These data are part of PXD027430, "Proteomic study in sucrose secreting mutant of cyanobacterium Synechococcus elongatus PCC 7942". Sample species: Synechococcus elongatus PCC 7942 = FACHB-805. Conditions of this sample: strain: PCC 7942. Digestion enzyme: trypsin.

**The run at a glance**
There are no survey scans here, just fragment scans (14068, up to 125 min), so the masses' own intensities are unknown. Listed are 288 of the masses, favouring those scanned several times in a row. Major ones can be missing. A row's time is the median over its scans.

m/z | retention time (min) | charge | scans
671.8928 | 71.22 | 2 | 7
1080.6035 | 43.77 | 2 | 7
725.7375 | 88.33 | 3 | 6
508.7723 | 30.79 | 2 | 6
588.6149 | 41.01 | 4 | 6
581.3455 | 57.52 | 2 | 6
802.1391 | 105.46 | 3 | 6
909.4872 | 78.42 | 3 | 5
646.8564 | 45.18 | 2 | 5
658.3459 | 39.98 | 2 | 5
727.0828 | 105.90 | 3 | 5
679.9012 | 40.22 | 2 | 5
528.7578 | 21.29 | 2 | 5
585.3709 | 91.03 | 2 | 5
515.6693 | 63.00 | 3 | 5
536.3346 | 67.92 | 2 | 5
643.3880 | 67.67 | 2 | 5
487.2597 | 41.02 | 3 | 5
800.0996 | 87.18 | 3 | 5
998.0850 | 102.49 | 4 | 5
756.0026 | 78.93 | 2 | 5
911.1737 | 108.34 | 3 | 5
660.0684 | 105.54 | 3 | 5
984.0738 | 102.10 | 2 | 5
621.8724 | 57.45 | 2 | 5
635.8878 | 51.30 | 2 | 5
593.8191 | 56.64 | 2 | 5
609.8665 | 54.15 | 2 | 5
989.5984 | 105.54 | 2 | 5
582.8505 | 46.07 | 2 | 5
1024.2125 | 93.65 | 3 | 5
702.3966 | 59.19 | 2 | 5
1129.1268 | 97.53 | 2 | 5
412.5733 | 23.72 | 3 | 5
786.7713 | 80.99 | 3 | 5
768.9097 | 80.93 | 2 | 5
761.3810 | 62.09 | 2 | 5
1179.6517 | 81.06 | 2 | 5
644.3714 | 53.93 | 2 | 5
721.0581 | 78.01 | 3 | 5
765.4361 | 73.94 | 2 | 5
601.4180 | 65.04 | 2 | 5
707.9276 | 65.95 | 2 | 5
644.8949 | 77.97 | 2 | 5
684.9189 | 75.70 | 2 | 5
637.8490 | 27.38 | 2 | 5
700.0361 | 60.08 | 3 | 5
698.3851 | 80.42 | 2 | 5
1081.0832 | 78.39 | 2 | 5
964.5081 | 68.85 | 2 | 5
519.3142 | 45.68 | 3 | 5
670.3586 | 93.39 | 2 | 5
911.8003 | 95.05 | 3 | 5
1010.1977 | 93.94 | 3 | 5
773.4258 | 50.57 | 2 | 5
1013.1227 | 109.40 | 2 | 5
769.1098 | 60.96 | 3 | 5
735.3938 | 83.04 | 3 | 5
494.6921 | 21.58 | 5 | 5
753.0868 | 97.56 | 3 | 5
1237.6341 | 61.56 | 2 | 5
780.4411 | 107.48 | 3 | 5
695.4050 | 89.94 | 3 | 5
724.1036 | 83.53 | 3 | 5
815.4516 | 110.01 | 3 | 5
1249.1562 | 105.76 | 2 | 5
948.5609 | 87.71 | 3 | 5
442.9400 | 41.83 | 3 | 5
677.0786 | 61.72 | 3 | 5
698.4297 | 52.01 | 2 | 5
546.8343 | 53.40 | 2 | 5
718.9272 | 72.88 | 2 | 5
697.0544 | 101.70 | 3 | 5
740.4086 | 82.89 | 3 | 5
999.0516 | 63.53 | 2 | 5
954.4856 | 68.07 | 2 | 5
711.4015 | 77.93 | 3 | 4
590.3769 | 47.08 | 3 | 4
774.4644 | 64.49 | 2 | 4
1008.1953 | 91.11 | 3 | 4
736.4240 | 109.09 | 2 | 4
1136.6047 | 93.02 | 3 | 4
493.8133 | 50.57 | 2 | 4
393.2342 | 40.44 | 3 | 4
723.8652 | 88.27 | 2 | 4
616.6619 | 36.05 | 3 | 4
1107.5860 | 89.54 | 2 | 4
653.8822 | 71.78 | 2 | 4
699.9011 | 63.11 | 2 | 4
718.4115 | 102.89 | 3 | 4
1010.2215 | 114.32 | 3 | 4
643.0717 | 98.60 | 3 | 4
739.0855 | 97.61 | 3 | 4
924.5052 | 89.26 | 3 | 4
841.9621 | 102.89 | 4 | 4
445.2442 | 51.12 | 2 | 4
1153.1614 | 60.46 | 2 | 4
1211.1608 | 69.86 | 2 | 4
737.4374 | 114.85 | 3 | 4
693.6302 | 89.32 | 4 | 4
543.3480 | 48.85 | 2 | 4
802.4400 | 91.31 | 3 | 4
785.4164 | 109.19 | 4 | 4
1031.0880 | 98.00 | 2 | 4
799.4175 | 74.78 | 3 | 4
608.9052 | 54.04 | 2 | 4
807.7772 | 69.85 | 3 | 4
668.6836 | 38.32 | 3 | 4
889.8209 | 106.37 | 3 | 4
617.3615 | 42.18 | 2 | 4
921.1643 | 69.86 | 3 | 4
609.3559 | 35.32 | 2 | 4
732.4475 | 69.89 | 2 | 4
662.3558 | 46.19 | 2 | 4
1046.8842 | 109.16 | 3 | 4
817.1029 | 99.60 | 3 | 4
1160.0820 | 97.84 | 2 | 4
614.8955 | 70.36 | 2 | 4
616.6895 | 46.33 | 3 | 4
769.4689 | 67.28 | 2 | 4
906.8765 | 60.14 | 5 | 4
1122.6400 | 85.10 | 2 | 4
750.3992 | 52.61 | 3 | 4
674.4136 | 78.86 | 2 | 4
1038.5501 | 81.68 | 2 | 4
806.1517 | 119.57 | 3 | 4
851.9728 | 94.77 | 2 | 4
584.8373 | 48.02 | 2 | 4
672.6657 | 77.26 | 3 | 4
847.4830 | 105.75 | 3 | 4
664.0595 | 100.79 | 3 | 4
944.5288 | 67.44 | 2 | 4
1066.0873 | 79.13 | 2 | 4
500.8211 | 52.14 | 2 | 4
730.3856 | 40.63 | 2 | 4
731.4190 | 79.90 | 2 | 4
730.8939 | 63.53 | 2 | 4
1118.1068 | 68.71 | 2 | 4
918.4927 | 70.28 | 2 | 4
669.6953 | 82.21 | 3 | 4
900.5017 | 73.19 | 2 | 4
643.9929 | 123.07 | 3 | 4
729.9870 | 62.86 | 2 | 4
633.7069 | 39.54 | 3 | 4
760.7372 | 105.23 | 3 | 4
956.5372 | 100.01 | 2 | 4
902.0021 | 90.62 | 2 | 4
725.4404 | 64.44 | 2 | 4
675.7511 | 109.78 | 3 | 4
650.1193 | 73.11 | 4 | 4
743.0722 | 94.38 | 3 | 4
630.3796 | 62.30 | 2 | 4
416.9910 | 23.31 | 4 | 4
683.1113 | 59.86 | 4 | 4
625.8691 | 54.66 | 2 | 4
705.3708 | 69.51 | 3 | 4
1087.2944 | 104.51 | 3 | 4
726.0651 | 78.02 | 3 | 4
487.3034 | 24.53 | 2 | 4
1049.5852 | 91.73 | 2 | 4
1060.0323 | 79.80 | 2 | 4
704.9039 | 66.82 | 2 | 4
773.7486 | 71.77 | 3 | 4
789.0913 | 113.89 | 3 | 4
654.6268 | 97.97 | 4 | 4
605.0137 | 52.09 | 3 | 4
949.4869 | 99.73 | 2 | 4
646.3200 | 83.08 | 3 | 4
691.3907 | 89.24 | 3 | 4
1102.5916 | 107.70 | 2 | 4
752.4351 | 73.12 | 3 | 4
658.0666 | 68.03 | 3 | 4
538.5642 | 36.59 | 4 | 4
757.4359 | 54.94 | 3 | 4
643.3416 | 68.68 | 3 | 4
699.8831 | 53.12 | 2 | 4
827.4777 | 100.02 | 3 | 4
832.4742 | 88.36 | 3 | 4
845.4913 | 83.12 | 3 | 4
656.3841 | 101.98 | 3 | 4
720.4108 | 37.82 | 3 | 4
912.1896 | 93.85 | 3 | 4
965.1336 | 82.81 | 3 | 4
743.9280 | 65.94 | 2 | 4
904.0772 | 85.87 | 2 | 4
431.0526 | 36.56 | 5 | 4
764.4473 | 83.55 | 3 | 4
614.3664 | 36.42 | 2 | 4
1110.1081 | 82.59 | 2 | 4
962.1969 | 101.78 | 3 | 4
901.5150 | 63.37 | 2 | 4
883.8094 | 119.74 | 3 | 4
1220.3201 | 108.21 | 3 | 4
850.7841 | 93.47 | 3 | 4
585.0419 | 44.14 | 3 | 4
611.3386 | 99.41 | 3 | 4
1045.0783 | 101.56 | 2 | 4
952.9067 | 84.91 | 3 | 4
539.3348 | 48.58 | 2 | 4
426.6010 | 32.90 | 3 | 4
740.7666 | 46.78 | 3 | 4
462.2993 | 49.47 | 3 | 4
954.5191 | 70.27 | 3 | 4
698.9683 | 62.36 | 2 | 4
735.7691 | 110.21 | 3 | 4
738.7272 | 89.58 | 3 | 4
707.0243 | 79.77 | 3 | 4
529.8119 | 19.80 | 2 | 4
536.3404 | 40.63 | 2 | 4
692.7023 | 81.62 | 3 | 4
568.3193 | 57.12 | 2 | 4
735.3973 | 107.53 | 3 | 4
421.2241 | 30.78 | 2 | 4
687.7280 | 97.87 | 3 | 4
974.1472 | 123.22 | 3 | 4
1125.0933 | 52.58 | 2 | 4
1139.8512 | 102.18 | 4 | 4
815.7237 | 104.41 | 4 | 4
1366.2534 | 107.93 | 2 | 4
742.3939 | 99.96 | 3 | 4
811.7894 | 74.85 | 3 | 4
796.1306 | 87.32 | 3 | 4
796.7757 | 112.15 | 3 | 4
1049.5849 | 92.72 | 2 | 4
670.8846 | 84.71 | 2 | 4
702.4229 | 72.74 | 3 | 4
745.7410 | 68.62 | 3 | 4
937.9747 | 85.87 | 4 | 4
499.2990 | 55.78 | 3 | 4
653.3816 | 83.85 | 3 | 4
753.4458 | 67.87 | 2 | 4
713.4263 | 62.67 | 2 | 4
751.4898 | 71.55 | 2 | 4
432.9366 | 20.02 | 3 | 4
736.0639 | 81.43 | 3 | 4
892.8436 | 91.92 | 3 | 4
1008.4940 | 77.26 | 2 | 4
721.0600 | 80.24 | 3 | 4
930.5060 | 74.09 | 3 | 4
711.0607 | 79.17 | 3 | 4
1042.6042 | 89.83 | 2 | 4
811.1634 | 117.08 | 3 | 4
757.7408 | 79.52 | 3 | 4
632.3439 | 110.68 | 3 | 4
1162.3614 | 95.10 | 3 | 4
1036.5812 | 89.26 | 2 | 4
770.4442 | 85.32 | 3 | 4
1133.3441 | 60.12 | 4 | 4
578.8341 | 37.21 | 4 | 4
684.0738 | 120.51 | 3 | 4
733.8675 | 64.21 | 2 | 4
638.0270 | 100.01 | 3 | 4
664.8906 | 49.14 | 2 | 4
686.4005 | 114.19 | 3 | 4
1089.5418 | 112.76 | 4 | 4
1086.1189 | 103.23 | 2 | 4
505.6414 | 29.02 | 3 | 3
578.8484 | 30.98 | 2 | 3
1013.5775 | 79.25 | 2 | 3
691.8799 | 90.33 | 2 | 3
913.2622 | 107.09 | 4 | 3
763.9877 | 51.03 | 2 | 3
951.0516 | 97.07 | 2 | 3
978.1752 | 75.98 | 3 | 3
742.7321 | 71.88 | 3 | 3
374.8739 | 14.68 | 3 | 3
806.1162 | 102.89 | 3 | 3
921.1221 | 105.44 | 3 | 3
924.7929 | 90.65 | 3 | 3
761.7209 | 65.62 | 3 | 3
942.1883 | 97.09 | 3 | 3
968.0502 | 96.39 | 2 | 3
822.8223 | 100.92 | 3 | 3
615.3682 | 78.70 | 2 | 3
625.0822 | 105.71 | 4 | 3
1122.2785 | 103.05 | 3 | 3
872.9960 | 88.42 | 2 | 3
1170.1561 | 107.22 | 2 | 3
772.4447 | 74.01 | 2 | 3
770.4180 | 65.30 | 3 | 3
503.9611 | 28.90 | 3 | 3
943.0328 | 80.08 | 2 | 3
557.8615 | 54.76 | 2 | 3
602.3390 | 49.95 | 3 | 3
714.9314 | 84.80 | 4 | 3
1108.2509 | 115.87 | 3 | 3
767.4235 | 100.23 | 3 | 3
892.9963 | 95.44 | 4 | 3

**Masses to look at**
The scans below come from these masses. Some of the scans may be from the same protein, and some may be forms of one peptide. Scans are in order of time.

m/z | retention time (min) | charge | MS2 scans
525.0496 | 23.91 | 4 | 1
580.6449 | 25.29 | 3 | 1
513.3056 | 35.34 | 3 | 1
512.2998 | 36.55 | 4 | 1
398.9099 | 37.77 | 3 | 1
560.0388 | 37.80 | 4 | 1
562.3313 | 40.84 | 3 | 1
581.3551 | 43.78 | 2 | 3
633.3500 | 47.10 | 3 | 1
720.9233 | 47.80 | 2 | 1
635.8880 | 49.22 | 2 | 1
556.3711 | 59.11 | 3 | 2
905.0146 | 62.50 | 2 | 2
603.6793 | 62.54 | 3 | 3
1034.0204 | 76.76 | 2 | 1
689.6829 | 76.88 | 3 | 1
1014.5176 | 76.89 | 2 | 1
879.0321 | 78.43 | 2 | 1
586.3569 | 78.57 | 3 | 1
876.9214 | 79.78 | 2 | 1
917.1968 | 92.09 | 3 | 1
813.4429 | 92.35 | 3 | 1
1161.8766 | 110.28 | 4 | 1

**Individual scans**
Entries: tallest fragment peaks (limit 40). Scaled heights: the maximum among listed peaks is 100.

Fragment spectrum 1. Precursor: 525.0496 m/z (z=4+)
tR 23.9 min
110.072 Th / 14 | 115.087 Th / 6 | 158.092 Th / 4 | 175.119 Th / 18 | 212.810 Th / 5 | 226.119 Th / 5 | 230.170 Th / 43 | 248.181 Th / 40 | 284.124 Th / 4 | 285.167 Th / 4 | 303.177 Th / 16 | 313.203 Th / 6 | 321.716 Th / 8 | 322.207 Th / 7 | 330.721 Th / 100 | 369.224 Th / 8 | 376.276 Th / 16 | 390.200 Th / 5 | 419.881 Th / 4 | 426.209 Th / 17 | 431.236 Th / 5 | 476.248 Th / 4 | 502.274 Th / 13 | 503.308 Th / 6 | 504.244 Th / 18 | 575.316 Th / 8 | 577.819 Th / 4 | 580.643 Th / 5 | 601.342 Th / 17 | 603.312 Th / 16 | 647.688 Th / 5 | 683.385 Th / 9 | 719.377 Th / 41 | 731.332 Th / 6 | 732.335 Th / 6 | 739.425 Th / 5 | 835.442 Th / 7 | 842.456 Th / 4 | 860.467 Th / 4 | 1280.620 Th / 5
Best match: (+229.16)-C(+57.02)NVPQLGRPADQRK(+229.16)
Probability correct: 0.90
Source protein: Large ribosomal subunit protein bL17 (rplQ, Q31L31)
Fragment annotation: {"376.276": "y1+", "330.721": "y3++", "390.200": "b1+", "504.244": "b2+", "603.312": "b3+", "577.819": "b8++", "719.377": "b11++", "322.207": "y3-NH3++", "739.425": "y11-NH3++", "476.248": "a2+", "575.316": "a3+", "226.119": "internal-PQ", "284.124": "internal-PAD", "285.167": "internal-QR", "230.170": "intact tag"}

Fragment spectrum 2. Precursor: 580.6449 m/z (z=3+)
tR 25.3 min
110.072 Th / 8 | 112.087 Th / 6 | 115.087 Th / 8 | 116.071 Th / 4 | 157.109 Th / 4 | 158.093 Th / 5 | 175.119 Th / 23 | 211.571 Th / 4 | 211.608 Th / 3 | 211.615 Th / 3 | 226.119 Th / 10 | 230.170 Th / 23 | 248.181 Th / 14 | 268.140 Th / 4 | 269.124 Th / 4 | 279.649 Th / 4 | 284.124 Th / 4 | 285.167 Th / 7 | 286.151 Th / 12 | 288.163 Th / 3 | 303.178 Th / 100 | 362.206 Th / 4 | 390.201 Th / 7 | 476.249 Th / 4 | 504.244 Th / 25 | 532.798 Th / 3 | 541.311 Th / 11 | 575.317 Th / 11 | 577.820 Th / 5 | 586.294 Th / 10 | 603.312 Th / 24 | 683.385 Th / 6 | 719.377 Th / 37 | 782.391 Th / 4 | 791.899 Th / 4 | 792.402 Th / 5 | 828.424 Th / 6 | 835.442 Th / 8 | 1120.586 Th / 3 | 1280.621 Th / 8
Relative to scan 1, this peptide measures about 357.26 Da lighter. Recurring here: scan 1's b1+, b2+, b3+, b8++ and b11++.
Best match: (+229.16)-C(+57.02)NVPQLGRPADQR
Probability correct: 0.99
Source protein: Large ribosomal subunit protein bL17 (rplQ, Q31L31)
Fragment annotation: {"175.119": "y1+", "303.178": "y2+", "586.294": "y5+", "390.201": "b1+", "504.244": "b2+", "603.312": "b3+", "828.424": "b5+", "577.820": "b8++", "719.377": "b11++", "157.109": "y1-H2O+", "158.093": "y1-NH3+", "285.167": "y2-H2O+", "286.151": "y2-NH3+", "782.391": "y7-NH3+", "1120.586": "y10-NH3+", "362.206": "a1+", "476.249": "a2+", "575.317": "a3+", "226.119": "internal-PQ", "284.124": "internal-PAD", "112.087": "immonium R-NH3", "230.170": "intact tag"}

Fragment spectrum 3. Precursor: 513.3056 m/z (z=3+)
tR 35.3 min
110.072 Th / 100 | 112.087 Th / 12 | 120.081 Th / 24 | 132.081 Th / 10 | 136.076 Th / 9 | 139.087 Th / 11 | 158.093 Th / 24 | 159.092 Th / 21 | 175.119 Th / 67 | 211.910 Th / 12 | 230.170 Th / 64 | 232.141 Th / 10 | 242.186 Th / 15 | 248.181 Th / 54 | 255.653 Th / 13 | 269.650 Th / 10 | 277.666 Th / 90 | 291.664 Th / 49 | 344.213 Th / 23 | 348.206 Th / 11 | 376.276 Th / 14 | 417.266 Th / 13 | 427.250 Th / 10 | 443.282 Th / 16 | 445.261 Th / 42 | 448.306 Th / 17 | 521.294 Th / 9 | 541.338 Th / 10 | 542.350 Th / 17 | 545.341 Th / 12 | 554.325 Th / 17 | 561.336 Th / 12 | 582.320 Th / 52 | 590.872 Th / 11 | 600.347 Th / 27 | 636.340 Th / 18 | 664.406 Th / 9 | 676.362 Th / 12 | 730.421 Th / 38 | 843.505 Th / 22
Best match: (+229.16)-NTHLLGQTLVGR
Probability correct: 0.99
Source protein: Dihydroorotase (Synpcc7942_0486, Q31R01)
Fragment annotation: {"175.119": "y1+", "232.141": "y2+", "545.341": "y5+", "730.421": "y7+", "843.505": "y8+", "344.213": "b1+", "445.261": "b2+", "582.320": "b3+", "291.664": "b3++", "348.206": "b4++", "158.093": "y1-NH3+", "427.250": "b2-H2O+", "417.266": "a2+", "554.325": "a3+", "110.072": "immonium H", "112.087": "immonium R-NH3", "230.170": "intact tag"}

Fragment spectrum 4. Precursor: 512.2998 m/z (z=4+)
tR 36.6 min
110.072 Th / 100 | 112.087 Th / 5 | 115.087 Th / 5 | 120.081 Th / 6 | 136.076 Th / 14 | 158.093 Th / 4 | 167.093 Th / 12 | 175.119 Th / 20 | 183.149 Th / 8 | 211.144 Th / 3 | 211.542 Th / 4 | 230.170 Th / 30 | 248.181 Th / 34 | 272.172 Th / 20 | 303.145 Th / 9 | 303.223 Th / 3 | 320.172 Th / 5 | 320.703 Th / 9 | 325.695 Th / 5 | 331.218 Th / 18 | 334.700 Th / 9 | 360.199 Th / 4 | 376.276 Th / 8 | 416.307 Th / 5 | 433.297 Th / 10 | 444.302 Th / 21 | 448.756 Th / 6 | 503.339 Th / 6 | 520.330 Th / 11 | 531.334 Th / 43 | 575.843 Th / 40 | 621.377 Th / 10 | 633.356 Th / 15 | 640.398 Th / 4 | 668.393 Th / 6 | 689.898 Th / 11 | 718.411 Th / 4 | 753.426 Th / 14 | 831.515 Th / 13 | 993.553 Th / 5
Best match: (+229.16)-TISHLDYRPITSGK(+229.16)
Probability correct: 0.99
Source protein: Modulator of DNA gyrase (Synpcc7942_1289, Q31NQ0)
Fragment annotation: {"376.276": "y1+", "433.297": "y2+", "520.330": "y3+", "621.377": "y4+", "831.515": "y6+", "575.843": "y8++", "633.356": "y9++", "689.898": "y10++", "331.218": "b1+", "444.302": "b2+", "531.334": "b3+", "668.393": "b4+", "334.700": "b4++", "448.756": "b6++", "325.695": "b4-H2O++", "303.223": "a1+", "416.307": "a2+", "503.339": "a3+", "640.398": "a4+", "183.149": "internal-PI-CO", "211.144": "internal-PI", "320.172": "internal-YR", "110.072": "immonium H", "112.087": "immonium R-NH3", "136.076": "immonium Y", "230.170": "intact tag"}

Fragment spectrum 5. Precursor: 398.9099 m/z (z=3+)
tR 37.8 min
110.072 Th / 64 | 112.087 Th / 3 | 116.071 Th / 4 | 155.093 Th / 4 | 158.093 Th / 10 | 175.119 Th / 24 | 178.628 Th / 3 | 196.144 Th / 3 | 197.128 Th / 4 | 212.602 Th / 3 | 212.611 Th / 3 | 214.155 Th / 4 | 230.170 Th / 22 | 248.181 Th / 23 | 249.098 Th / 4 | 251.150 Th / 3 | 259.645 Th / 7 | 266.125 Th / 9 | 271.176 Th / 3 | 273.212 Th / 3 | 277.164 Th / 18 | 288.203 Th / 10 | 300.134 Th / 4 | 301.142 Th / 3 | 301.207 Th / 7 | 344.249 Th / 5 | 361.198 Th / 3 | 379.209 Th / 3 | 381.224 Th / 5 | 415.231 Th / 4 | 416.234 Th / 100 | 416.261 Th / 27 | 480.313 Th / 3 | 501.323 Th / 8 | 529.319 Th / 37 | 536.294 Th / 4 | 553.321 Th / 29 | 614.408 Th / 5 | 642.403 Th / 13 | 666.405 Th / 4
Best match: (+229.16)-ADLLHQIR
Probability correct: 0.99
Source protein: Dihydroorotase (Synpcc7942_0486, Q31R01)
Fragment annotation: {"175.119": "y1+", "288.203": "y2+", "416.261": "y3+", "553.321": "y4+", "277.164": "y4++", "666.405": "y5+", "301.207": "b1+", "416.234": "b2+", "529.319": "b3+", "642.403": "b4+", "158.093": "y1-NH3+", "271.176": "y2-NH3+", "536.294": "y4-NH3+", "273.212": "a1+", "501.323": "a3+", "614.408": "a4+", "251.150": "internal-LH", "266.125": "internal-HQ", "379.209": "internal-LHQ", "110.072": "immonium H", "112.087": "immonium R-NH3", "230.170": "intact tag"}

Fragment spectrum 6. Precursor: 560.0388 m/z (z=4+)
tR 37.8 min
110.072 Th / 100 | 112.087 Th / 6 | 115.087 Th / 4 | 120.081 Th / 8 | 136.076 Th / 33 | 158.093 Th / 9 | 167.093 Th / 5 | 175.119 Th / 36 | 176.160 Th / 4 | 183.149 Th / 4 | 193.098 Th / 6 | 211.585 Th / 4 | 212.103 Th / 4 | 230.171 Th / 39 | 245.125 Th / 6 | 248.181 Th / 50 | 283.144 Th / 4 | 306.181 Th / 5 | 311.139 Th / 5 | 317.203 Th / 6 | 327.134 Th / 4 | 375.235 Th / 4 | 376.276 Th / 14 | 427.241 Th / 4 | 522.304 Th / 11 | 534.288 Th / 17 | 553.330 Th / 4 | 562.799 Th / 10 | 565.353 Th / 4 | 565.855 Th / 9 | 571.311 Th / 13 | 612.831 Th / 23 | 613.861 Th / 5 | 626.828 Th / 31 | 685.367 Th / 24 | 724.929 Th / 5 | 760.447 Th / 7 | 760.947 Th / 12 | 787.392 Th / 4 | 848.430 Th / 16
Best match: (+229.16)-SPRPGEVDGQHYYFLSR
Probability correct: 0.99
Source protein: Guanylate kinase (gmk, Q8KPQ7)
Fragment annotation: {"175.119": "y1+", "375.235": "y3+", "522.304": "y4+", "685.367": "y5+", "848.430": "y6+", "317.203": "b1+", "427.241": "b6++", "534.288": "b8++", "562.799": "b9++", "626.828": "b10++", "158.093": "y1-NH3+", "245.125": "y2-NH3+", "553.330": "b3-NH3+", "283.144": "internal-YF-CO", "311.139": "internal-YF", "327.134": "internal-YY", "110.072": "immonium H", "112.087": "immonium R-NH3", "120.081": "immonium F", "136.076": "immonium Y", "230.171": "intact tag"}

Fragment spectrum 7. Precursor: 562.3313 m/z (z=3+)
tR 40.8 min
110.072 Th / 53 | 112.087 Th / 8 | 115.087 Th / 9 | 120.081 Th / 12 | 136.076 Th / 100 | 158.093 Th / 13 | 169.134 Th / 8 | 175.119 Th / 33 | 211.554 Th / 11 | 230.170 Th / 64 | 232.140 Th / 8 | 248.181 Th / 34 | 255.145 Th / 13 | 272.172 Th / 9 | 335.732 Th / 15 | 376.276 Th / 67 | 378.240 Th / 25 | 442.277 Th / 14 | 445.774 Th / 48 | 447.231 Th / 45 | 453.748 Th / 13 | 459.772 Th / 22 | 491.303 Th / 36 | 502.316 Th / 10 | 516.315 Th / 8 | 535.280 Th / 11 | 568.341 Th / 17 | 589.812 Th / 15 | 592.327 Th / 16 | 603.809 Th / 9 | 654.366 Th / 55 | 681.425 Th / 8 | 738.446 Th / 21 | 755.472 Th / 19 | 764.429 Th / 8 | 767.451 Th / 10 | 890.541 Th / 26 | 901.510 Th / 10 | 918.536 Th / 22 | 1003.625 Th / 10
Best match: (+229.16)-RQALGYIYDK(+229.16)
Probability correct: 0.99
Source protein: Large ribosomal subunit protein bL17 (rplQ, Q31L31)
Fragment annotation: {"376.276": "y1+", "491.303": "y2+", "654.366": "y3+", "767.451": "y4+", "755.472": "b5+", "378.240": "b5++", "918.536": "b6+", "459.772": "b6++", "516.315": "b7++", "568.341": "b3-NH3+", "681.425": "b4-NH3+", "738.446": "b5-NH3+", "901.510": "b6-NH3+", "890.541": "a6+", "112.087": "immonium R-NH3", "136.076": "immonium Y", "230.170": "intact tag"}

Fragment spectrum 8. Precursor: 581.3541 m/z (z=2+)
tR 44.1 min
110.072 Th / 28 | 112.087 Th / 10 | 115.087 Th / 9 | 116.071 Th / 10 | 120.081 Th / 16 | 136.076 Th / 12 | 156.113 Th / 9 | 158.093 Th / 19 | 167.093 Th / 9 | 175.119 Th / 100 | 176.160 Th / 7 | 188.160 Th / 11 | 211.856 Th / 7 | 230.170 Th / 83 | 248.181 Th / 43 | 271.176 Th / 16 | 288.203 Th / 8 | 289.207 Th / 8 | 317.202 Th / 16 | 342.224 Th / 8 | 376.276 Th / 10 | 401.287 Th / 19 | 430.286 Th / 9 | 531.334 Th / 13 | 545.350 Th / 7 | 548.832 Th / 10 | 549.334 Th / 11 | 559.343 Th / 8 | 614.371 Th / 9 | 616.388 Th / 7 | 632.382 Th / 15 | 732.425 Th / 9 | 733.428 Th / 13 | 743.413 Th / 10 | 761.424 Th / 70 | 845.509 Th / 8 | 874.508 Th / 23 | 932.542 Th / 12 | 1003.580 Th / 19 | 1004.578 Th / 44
Best match: (+229.16)-SLTTEIIR
Probability correct: 0.99
Source protein: Large ribosomal subunit protein bL17 (rplQ, Q31L31)
Fragment annotation: {"175.119": "y1+", "288.203": "y2+", "401.287": "y3+", "732.425": "y6+", "845.509": "y7+", "317.202": "b1+", "430.286": "b2+", "531.334": "b3+", "632.382": "b4+", "761.424": "b5+", "874.508": "b6+", "158.093": "y1-NH3+", "271.176": "y2-NH3+", "614.371": "b4-H2O+", "743.413": "b5-H2O+", "289.207": "a1+", "733.428": "a5+", "112.087": "immonium R-NH3", "230.170": "intact tag"}

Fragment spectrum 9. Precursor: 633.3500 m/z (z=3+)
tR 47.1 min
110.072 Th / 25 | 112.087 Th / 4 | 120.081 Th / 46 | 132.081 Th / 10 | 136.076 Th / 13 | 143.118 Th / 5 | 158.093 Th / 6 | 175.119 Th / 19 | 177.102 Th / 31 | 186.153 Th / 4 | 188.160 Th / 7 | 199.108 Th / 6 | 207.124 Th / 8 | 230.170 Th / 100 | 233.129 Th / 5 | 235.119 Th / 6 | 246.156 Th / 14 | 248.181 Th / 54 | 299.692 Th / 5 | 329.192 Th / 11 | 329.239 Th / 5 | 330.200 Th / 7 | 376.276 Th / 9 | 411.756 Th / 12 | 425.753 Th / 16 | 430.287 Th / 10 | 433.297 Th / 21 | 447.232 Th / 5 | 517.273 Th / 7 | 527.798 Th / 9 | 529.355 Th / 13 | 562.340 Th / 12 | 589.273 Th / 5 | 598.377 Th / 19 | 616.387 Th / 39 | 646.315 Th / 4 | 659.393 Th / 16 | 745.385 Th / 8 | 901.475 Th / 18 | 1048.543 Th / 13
Best match: (+229.16)-VTVSPHFGVVEAAEAR
Probability correct: 0.99
Source protein: Modulator of DNA gyrase (Synpcc7942_1289, Q31NQ0)
Fragment annotation: {"175.119": "y1+", "246.156": "y2+", "517.273": "y5+", "646.315": "y6+", "745.385": "y7+", "901.475": "y9+", "1048.543": "y10+", "329.239": "b1+", "430.287": "b2+", "529.355": "b3+", "616.387": "b4+", "425.753": "b6++", "527.798": "b8++", "158.093": "y1-NH3+", "598.377": "b4-H2O+", "207.124": "internal-PH-CO", "235.119": "internal-PH", "110.072": "immonium H", "112.087": "immonium R-NH3", "120.081": "immonium F", "230.170": "intact tag"}

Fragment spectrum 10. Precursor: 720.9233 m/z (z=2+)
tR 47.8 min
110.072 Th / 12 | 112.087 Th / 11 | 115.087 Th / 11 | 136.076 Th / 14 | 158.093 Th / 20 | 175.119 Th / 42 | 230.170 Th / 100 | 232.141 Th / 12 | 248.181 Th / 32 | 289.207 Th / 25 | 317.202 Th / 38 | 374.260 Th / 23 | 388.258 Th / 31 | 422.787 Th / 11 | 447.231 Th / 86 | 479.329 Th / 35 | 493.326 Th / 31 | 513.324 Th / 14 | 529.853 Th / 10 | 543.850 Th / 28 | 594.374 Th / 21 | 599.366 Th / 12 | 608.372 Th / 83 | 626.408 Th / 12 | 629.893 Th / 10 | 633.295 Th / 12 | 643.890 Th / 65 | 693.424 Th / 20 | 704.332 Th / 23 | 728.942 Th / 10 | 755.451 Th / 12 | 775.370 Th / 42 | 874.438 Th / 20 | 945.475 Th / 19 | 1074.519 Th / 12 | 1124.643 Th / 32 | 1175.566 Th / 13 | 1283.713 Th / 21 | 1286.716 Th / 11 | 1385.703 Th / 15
Best match: (+229.16)-SPVIEQVNLGR
Probability correct: 0.99
Source protein: Guanylate kinase (gmk, Q8KPQ7)
Fragment annotation: {"175.119": "y1+", "232.141": "y2+", "1124.643": "y10+", "317.202": "b1+", "513.324": "b3+", "626.408": "b4+", "755.451": "b5+", "158.093": "y1-NH3+", "289.207": "a1+", "112.087": "immonium R-NH3", "230.170": "intact tag"}
Probable second peptide in the scan: (+229.16)-SK(+229.16)TPLTEAVAAADSQGR (3+), giving y4+ 447.231, y6+ 633.295, y7+ 704.332, y8+ 775.370, y9+ 874.438, y10+ 945.475, y11+ 1074.519, y12+ 1175.566, y14+ 1385.703

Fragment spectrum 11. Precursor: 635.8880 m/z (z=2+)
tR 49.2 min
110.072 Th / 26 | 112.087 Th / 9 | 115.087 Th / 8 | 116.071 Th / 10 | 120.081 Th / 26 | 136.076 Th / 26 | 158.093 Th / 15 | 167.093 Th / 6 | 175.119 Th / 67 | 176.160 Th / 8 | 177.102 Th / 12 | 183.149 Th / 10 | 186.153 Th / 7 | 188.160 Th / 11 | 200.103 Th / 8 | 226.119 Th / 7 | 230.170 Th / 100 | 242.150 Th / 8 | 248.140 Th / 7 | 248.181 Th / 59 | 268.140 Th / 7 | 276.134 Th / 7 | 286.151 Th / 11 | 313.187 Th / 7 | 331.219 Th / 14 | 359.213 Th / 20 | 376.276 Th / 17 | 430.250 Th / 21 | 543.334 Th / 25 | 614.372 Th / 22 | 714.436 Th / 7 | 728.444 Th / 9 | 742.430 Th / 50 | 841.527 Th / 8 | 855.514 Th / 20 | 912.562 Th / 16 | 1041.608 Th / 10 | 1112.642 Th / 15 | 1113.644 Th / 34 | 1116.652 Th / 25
Best match: (+229.16)-EAIAQIIQR
Probability correct: 0.99
Source protein: Agmatine deiminase (Synpcc7942_2402, Q31KI7)
Fragment annotation: {"175.119": "y1+", "728.444": "y6+", "841.527": "y7+", "912.562": "y8+", "359.213": "b1+", "430.250": "b2+", "543.334": "b3+", "614.372": "b4+", "742.430": "b5+", "855.514": "b6+", "158.093": "y1-NH3+", "286.151": "y2-NH3+", "331.219": "a1+", "714.436": "a5+", "313.187": "internal-IAQ", "112.087": "immonium R-NH3", "230.170": "intact tag"}

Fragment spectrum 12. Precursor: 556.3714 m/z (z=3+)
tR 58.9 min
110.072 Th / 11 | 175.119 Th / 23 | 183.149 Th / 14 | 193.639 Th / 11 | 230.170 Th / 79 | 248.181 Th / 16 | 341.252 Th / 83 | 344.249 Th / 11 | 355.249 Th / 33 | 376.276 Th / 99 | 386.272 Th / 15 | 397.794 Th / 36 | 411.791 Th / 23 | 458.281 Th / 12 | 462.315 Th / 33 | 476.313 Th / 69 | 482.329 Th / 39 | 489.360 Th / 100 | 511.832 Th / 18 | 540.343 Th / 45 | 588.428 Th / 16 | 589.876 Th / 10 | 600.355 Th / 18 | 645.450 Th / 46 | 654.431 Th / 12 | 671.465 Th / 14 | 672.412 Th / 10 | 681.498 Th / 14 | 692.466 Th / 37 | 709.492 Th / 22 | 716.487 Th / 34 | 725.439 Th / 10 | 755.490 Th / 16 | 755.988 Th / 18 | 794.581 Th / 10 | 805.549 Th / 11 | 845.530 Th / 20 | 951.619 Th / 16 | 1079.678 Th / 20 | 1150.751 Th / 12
Best match: (+229.16)-RLPLIEAGVLK(+229.16)
Probability correct: 0.99
Source protein: Modulator of DNA gyrase (Synpcc7942_1289, Q31NQ0)
Fragment annotation: {"376.276": "y1+", "489.360": "y2+", "588.428": "y3+", "645.450": "y4+", "716.487": "y5+", "845.530": "y6+", "386.272": "b1+", "193.639": "b1++", "709.492": "b4+", "355.249": "b4++", "411.791": "b5++", "951.619": "b6+", "476.313": "b6++", "511.832": "b7++", "1079.678": "b8+", "540.343": "b8++", "589.876": "b9++", "482.329": "b2-NH3+", "692.466": "b4-NH3+", "805.549": "b5-NH3+", "681.498": "a4+", "230.170": "intact tag"}

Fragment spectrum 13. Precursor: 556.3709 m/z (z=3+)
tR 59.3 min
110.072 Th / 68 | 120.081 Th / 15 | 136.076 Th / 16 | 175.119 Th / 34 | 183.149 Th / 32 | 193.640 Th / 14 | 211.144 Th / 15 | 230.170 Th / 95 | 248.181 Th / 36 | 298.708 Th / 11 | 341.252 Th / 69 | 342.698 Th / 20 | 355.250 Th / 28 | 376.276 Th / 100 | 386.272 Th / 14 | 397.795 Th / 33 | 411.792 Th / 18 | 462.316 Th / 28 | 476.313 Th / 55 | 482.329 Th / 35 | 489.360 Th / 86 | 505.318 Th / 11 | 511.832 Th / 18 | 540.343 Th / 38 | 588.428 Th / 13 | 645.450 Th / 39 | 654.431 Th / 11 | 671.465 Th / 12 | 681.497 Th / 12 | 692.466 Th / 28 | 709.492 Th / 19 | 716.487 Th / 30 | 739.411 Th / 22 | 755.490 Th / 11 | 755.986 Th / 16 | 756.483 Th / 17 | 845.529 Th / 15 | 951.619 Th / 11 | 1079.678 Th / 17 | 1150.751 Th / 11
The same precursor as scan 12 and at about the same time. The peaks in common include that scan's b8+, b8++, y1+, y2+, y3+, y4+, y5+ and y6+.
Best match: (+229.16)-RLPLIEAGVLK(+229.16)
Probability correct: 0.99
Source protein: Modulator of DNA gyrase (Synpcc7942_1289, Q31NQ0)
Fragment annotation: {"376.276": "y1+", "489.360": "y2+", "588.428": "y3+", "645.450": "y4+", "716.487": "y5+", "845.529": "y6+", "386.272": "b1+", "193.640": "b1++", "298.708": "b3++", "709.492": "b4+", "355.250": "b4++", "411.792": "b5++", "951.619": "b6+", "476.313": "b6++", "511.832": "b7++", "1079.678": "b8+", "540.343": "b8++", "482.329": "b2-NH3+", "692.466": "b4-NH3+", "681.497": "a4+", "183.149": "internal-LP-CO", "211.144": "internal-LP", "230.170": "intact tag"}

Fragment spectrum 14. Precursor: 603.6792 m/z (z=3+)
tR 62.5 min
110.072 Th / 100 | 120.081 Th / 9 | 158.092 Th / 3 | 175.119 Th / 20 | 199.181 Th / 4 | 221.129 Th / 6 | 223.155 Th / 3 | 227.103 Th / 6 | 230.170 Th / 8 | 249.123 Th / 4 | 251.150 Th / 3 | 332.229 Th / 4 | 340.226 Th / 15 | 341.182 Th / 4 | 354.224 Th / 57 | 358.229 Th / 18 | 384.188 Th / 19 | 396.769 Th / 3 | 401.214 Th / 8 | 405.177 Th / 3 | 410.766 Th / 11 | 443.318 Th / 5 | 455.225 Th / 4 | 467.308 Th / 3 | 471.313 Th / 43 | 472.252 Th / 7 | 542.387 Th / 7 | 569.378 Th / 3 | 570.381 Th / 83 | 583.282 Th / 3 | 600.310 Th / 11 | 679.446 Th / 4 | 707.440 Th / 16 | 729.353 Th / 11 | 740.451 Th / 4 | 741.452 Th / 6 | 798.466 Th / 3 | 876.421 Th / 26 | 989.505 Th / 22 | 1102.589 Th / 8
Best match: (+229.16)-QLVHLLFEQAPER
Probability correct: 0.99
Source protein: Large ribosomal subunit protein bL17 (rplQ, Q31L31)
Fragment annotation: {"175.119": "y1+", "401.214": "y3+", "472.252": "y4+", "600.310": "y5+", "729.353": "y6+", "876.421": "y7+", "989.505": "y8+", "1102.589": "y9+", "358.229": "b1+", "471.313": "b2+", "570.381": "b3+", "707.440": "b4+", "354.224": "b4++", "410.766": "b5++", "467.308": "b6++", "158.092": "y1-NH3+", "384.188": "y3-NH3+", "455.225": "y4-NH3+", "583.282": "y5-NH3+", "443.318": "a2+", "542.387": "a3+", "679.446": "a4+", "223.155": "internal-HL-CO", "227.103": "internal-PE", "251.150": "internal-HL", "405.177": "internal-FEQ", "110.072": "immonium H", "120.081": "immonium F", "230.170": "intact tag"}

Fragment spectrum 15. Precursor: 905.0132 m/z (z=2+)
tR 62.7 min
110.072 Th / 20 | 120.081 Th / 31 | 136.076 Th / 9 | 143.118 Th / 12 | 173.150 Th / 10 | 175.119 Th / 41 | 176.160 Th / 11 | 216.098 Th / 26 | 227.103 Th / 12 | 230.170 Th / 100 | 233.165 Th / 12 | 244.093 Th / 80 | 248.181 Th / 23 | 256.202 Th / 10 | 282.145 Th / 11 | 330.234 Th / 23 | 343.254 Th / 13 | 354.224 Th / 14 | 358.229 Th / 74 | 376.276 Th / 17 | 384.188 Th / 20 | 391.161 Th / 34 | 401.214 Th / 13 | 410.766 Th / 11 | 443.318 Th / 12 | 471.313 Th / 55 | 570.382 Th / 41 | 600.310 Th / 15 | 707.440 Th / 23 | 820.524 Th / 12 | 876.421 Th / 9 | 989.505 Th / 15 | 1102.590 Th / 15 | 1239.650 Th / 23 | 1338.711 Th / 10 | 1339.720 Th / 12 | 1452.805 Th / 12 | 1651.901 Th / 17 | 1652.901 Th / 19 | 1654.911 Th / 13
The same neutral mass as scan 14, at another charge and at about the same time. Recurring here: that scan's b3+, b4+, y1+, y3+, y5+, y7+, y8+ and y9+.
Best match: (+229.16)-QLVHLLFEQAPER
Probability correct: 0.99
Source protein: Large ribosomal subunit protein bL17 (rplQ, Q31L31)
Fragment annotation: {"175.119": "y1+", "401.214": "y3+", "600.310": "y5+", "876.421": "y7+", "989.505": "y8+", "1102.590": "y9+", "1239.650": "y10+", "1338.711": "y11+", "358.229": "b1+", "471.313": "b2+", "570.382": "b3+", "707.440": "b4+", "820.524": "b5+", "384.188": "y3-NH3+", "330.234": "a1+", "443.318": "a2+", "227.103": "internal-PE", "110.072": "immonium H", "120.081": "immonium F", "230.170": "intact tag", "1339.720": "y11+ 13C"}

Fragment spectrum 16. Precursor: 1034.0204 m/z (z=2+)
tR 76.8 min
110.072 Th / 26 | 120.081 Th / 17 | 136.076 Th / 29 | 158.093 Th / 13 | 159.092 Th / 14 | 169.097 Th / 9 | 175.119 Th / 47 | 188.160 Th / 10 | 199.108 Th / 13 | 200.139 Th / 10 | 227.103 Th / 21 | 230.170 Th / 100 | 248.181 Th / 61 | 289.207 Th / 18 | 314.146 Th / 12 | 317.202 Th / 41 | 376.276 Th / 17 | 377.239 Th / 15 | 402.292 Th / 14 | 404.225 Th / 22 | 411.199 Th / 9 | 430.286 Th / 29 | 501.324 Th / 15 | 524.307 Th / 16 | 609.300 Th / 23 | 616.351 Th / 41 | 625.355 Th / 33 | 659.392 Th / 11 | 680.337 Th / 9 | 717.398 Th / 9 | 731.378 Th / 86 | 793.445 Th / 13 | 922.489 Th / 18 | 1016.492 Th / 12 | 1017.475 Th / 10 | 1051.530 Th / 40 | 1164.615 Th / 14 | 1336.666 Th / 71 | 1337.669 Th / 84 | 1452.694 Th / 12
Best match: (+229.16)-SLADDPFNQAVFEAASR
Probability correct: 0.99
Source protein: Uncharacterized protein (Synpcc7942_2260, Q31KX9)
Fragment annotation: {"175.119": "y1+", "404.225": "y4+", "680.337": "y6+", "1336.666": "y12+", "317.202": "b1+", "430.286": "b2+", "501.324": "b3+", "616.351": "b4+", "731.378": "b5+", "158.093": "y1-NH3+", "289.207": "a1+", "402.292": "a2+", "314.146": "internal-NQA", "120.081": "immonium F", "230.170": "intact tag", "1337.669": "y12+ 13C"}

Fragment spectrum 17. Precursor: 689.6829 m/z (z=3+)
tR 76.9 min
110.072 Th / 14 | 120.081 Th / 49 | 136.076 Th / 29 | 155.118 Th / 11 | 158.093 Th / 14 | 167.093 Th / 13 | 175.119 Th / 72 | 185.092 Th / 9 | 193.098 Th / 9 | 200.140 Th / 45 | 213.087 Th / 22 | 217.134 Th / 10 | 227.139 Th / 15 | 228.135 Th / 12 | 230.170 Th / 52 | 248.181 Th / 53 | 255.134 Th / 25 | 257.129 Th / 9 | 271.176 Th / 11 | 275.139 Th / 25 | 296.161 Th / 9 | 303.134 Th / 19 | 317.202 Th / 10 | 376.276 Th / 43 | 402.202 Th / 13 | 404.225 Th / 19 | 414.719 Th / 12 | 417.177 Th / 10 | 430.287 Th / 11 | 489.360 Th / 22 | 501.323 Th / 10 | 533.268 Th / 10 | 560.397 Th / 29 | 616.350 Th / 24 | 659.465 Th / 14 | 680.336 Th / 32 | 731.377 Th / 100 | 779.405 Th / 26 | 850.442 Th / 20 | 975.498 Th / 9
Same neutral mass as scan 16, in a different charge state and at about the same time. The peaks in common include scan 16's b1+, b2+, b3+, b4+, b5+, y1+, y4+ and y6+.
Best match: (+229.16)-SLADDPFNQAVFEAASR
Probability correct: 0.99
Source protein: Uncharacterized protein (Synpcc7942_2260, Q31KX9)
Fragment annotation: {"175.119": "y1+", "404.225": "y4+", "533.268": "y5+", "680.336": "y6+", "779.405": "y7+", "850.442": "y8+", "317.202": "b1+", "430.287": "b2+", "501.323": "b3+", "616.350": "b4+", "731.377": "b5+", "975.498": "b7+", "158.093": "y1-NH3+", "185.092": "internal-DP-CO", "213.087": "internal-DP", "120.081": "immonium F", "230.170": "intact tag"}

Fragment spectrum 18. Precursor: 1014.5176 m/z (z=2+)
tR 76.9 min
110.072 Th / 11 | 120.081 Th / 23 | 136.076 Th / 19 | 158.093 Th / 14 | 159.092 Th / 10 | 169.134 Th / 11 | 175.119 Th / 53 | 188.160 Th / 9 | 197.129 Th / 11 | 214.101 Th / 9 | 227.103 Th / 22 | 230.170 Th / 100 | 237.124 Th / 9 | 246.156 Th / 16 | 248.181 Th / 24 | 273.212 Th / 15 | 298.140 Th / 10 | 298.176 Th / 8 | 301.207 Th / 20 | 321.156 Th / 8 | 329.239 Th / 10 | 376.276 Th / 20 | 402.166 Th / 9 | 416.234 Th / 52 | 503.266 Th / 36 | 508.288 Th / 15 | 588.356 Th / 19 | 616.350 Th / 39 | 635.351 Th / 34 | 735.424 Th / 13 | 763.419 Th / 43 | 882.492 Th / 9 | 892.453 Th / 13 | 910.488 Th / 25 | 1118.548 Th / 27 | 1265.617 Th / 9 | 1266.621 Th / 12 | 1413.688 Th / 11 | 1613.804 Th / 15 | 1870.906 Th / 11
Best match: (+229.16)-ADSLFFPEAGEPVTYR
Probability correct: 0.99
Source protein: Uncharacterized protein (Synpcc7942_2260, Q31KX9)
Fragment annotation: {"175.119": "y1+", "635.351": "y5+", "892.453": "y8+", "1118.548": "y10+", "1265.617": "y11+", "301.207": "b1+", "416.234": "b2+", "503.266": "b3+", "616.350": "b4+", "763.419": "b5+", "910.488": "b6+", "158.093": "y1-NH3+", "321.156": "y2-NH3+", "273.212": "a1+", "588.356": "a4+", "735.424": "a5+", "882.492": "a6+", "169.134": "internal-PV-CO", "197.129": "internal-PV", "227.103": "internal-PE", "298.140": "internal-PEA", "298.176": "internal-PVT", "120.081": "immonium F", "136.076": "immonium Y", "230.170": "intact tag", "1266.621": "y11+ 13C"}

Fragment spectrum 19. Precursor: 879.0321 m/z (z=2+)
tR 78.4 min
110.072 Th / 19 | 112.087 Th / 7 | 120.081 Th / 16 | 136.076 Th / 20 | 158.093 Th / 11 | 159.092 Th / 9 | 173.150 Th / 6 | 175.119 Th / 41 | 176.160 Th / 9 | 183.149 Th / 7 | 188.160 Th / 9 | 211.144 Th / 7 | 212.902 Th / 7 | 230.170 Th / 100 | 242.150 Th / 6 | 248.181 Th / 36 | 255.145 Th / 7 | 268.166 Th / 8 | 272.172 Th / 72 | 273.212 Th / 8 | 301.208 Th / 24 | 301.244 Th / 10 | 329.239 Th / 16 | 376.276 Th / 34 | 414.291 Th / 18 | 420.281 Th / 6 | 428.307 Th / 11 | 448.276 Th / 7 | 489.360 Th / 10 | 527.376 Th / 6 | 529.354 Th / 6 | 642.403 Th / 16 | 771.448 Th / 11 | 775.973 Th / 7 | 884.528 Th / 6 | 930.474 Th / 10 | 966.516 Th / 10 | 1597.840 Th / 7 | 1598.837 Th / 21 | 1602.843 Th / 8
Best match: (+229.16)-ALIDELQQQLK(+229.16)
Probability correct: 0.99
Source protein: Phasin family protein (Synpcc7942_2355, Q31KN4)
Fragment annotation: {"376.276": "y1+", "489.360": "y2+", "301.208": "b1+", "414.291": "b2+", "527.376": "b3+", "642.403": "b4+", "771.448": "b5+", "884.528": "b6+", "273.212": "a1+", "230.170": "intact tag"}

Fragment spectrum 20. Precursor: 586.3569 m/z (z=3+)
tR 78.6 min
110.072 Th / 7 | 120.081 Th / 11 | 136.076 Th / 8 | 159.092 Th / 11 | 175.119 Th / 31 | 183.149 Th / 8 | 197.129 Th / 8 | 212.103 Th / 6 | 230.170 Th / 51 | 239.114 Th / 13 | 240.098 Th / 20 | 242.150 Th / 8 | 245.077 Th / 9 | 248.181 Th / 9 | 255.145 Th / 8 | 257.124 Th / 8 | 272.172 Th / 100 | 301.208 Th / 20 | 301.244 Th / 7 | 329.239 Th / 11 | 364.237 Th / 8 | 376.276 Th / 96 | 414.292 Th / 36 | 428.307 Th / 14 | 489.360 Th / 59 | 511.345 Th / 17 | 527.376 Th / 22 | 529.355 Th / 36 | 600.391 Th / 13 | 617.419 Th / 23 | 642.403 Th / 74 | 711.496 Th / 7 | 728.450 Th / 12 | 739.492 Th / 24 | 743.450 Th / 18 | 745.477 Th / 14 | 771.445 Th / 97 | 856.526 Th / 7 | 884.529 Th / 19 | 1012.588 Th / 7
Same neutral mass as scan 19, at another charge and at about the same time. The peaks in common include scan 19's b1+, b2+, b3+, b4+, b5+, b6+, y1+ and y2+.
Best match: (+229.16)-ALIDELQQQLK(+229.16)
Probability correct: 0.99
Source protein: Phasin family protein (Synpcc7942_2355, Q31KN4)
Fragment annotation: {"376.276": "y1+", "489.360": "y2+", "617.419": "y3+", "745.477": "y4+", "301.208": "b1+", "414.292": "b2+", "527.376": "b3+", "642.403": "b4+", "771.445": "b5+", "884.529": "b6+", "1012.588": "b7+", "600.391": "y3-NH3+", "728.450": "y4-NH3+", "743.450": "a5+", "242.150": "internal-LQ", "245.077": "internal-DE", "257.124": "internal-QQ", "230.170": "intact tag"}

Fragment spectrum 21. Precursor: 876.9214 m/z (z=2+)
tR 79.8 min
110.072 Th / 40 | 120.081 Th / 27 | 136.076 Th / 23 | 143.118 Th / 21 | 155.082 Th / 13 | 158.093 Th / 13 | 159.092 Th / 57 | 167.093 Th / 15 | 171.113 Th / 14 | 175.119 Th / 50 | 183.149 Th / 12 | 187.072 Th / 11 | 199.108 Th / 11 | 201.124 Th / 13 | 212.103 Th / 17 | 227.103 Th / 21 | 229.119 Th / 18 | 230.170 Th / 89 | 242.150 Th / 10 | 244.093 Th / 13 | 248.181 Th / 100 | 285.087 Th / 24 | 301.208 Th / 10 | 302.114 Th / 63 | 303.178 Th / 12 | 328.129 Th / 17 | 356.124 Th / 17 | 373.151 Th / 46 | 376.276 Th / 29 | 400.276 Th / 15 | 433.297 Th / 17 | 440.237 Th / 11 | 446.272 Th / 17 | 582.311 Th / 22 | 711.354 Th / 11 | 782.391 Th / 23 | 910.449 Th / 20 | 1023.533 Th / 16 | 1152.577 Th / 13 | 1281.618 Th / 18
Best match: (+229.16)-ADSERQNQEYQR
Probability correct: 0.90
Fragment annotation: {"175.119": "y1+", "303.178": "y2+", "301.208": "b1+", "158.093": "y1-NH3+", "136.076": "immonium Y", "230.170": "intact tag"}

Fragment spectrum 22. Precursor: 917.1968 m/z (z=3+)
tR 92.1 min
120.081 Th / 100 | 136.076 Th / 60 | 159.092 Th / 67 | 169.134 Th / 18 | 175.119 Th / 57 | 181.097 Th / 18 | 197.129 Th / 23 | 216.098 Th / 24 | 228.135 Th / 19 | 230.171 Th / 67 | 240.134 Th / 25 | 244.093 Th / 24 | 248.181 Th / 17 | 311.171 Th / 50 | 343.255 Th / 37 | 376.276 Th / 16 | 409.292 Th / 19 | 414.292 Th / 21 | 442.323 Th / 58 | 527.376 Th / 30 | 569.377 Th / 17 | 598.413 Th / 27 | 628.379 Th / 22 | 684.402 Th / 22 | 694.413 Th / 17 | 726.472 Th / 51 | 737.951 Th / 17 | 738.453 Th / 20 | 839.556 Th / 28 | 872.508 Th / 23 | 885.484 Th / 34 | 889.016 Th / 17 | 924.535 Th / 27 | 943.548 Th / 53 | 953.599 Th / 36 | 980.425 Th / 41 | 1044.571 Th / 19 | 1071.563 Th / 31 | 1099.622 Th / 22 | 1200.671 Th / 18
Best match: (+229.16)-LAIAQLNPTIGDLTGNTQAIVAVAR
Probability correct: 0.90
Source protein: Glutamine-dependent NAD(+) synthetase (nadE, Q31S32)
Fragment annotation: {"175.119": "y1+", "1099.622": "y11+", "1200.671": "y12+", "343.255": "b1+", "414.292": "b2+", "527.376": "b3+", "598.413": "b4+", "726.472": "b5+", "839.556": "b6+", "953.599": "b7+", "230.171": "intact tag"}

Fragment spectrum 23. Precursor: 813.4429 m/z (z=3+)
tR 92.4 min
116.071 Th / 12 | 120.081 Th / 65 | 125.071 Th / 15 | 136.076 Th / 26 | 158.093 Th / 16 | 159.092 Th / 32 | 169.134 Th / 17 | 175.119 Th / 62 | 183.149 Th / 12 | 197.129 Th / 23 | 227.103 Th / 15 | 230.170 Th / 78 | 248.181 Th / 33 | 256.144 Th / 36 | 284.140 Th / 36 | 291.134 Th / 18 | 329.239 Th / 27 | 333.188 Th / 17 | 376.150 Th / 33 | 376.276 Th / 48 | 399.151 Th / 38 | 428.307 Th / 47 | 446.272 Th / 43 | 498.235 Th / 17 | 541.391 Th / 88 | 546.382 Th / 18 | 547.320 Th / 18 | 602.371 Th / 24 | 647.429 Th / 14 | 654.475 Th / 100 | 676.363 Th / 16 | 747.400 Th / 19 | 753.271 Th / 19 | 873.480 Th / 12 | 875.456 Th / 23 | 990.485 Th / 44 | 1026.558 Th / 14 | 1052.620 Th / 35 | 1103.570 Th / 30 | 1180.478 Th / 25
Best match: (+229.16)-VVLLPEGDPWLDQAETLSAR
Probability correct: 0.99
Source protein: Dihydroorotase (Synpcc7942_0486, Q31R01)
Fragment annotation: {"175.119": "y1+", "333.188": "y3+", "446.272": "y4+", "547.320": "y5+", "676.363": "y6+", "747.400": "y7+", "875.456": "y8+", "990.485": "y9+", "1103.570": "y10+", "329.239": "b1+", "428.307": "b2+", "541.391": "b3+", "654.475": "b4+", "1052.620": "b8+", "158.093": "y1-NH3+", "227.103": "internal-PE", "256.144": "internal-PW-CO", "284.140": "internal-PW", "399.151": "internal-PEGD", "159.092": "immonium W", "230.170": "intact tag"}

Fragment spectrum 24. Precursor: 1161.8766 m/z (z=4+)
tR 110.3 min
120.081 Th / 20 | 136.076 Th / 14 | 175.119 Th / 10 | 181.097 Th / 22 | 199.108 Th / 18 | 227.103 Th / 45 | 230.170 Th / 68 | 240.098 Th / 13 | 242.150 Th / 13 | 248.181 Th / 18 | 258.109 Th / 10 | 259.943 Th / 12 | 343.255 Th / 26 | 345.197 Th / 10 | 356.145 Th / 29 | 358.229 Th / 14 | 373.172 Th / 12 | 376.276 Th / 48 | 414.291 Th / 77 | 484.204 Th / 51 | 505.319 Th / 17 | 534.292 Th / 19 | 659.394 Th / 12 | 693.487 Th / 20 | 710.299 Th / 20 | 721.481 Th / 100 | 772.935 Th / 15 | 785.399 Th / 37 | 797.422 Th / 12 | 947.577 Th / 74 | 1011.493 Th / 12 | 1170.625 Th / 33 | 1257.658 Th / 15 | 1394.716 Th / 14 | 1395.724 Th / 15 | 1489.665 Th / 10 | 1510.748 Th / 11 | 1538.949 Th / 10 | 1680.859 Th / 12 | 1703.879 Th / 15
Best match: (+229.16)-LAPPLPEPEEQLALQQAVQEGVITAIAVDHSPYLYEEK(+229.16)
Probability correct: 0.90
Source protein: Dihydroorotase (Synpcc7942_0486, Q31R01)
Fragment annotation: {"376.276": "y1+", "505.319": "y2+", "797.422": "y4+", "1170.625": "y7+", "1257.658": "y8+", "1394.716": "y9+", "343.255": "b1+", "414.291": "b2+", "721.481": "b5+", "947.577": "b7+", "693.487": "a5+", "199.108": "internal-PE-CO", "227.103": "internal-PE", "240.098": "internal-EQ-H2O", "242.150": "internal-QL", "258.109": "internal-EQ", "356.145": "internal-EPE", "484.204": "internal-PEEQ", "534.292": "internal-PPLPE", "710.299": "internal-PEPEEQ", "136.076": "immonium Y", "230.170": "intact tag", "1395.724": "y9+ 13C"}

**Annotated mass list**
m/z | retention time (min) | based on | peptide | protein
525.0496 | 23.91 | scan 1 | (+229.16)-C(+57.02)NVPQLGRPADQRK(+229.16) | rplQ
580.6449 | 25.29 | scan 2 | (+229.16)-C(+57.02)NVPQLGRPADQR | rplQ
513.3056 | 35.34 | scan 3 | (+229.16)-NTHLLGQTLVGR | Dihydroorotase (Q31R01)
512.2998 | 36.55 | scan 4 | (+229.16)-TISHLDYRPITSGK(+229.16) | Modulator of DNA gyrase (Q31NQ0)
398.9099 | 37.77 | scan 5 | (+229.16)-ADLLHQIR | Dihydroorotase (Q31R01)
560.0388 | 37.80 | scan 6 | (+229.16)-SPRPGEVDGQHYYFLSR | gmk
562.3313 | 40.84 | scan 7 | (+229.16)-RQALGYIYDK(+229.16) | rplQ
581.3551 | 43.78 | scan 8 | (+229.16)-SLTTEIIR | rplQ
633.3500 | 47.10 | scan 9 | (+229.16)-VTVSPHFGVVEAAEAR | Modulator of DNA gyrase (Q31NQ0)
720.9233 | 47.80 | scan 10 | (+229.16)-SPVIEQVNLGR | gmk
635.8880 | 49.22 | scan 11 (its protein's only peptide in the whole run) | (+229.16)-EAIAQIIQR | Agmatine deiminase (Q31KI7) (rests on one peptide)
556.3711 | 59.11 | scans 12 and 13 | (+229.16)-RLPLIEAGVLK(+229.16) | Modulator of DNA gyrase (Q31NQ0)
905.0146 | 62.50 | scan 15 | (+229.16)-QLVHLLFEQAPER | rplQ
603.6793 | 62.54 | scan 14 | (+229.16)-QLVHLLFEQAPER | rplQ
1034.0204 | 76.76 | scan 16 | (+229.16)-SLADDPFNQAVFEAASR | Uncharacterized protein (Q31KX9)
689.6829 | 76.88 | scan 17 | (+229.16)-SLADDPFNQAVFEAASR | Uncharacterized protein (Q31KX9)
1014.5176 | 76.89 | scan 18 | (+229.16)-ADSLFFPEAGEPVTYR | Uncharacterized protein (Q31KX9)
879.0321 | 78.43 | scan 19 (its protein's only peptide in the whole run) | (+229.16)-ALIDELQQQLK(+229.16) | Phasin family protein (Q31KN4) (rests on one peptide)
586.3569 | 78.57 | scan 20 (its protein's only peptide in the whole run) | (+229.16)-ALIDELQQQLK(+229.16) | Phasin family protein (Q31KN4) (rests on one peptide)
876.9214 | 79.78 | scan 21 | (+229.16)-ADSERQNQEYQR | -
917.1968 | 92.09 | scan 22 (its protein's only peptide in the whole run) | (+229.16)-LAIAQLNPTIGDLTGNTQAIVAVAR | nadE (rests on one peptide)
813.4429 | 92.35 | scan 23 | (+229.16)-VVLLPEGDPWLDQAETLSAR | Dihydroorotase (Q31R01)
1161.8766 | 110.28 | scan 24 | (+229.16)-LAPPLPEPEEQLALQQAVQEGVITAIAVDHSPYLYEEK(+229.16) | Dihydroorotase (Q31R01)

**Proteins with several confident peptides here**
- Scans 1, 2, 7, 8, 14 and 15: 5 peptides of Large ribosomal subunit protein bL17 (rplQ, Q31L31). These scans cover residues 5-18, 23-30 and 64-86 of its 116 residues.
- Scans 3, 5, 23 and 24: 4 peptides of Dihydroorotase (Synpcc7942_0486, Q31R01). These scans cover residues 2-9, 90-109, 274-311 and 394-405 of its 411 residues.
- Scans 4, 9, 12 and 13: 3 peptides of Modulator of DNA gyrase (Synpcc7942_1289, Q31NQ0). These scans cover residues 217-230, 303-313 and 339-354 of its 446 residues.
- Scans 6 and 10: 2 peptides of Guanylate kinase (gmk, Q8KPQ7). These scans cover residues 41-57 and 85-95 of its 183 residues.
- Scans 16, 17 and 18: 2 peptides of Uncharacterized protein (Synpcc7942_2260, Q31KX9). These scans cover residues 40-55 and 80-96 of its 108 residues.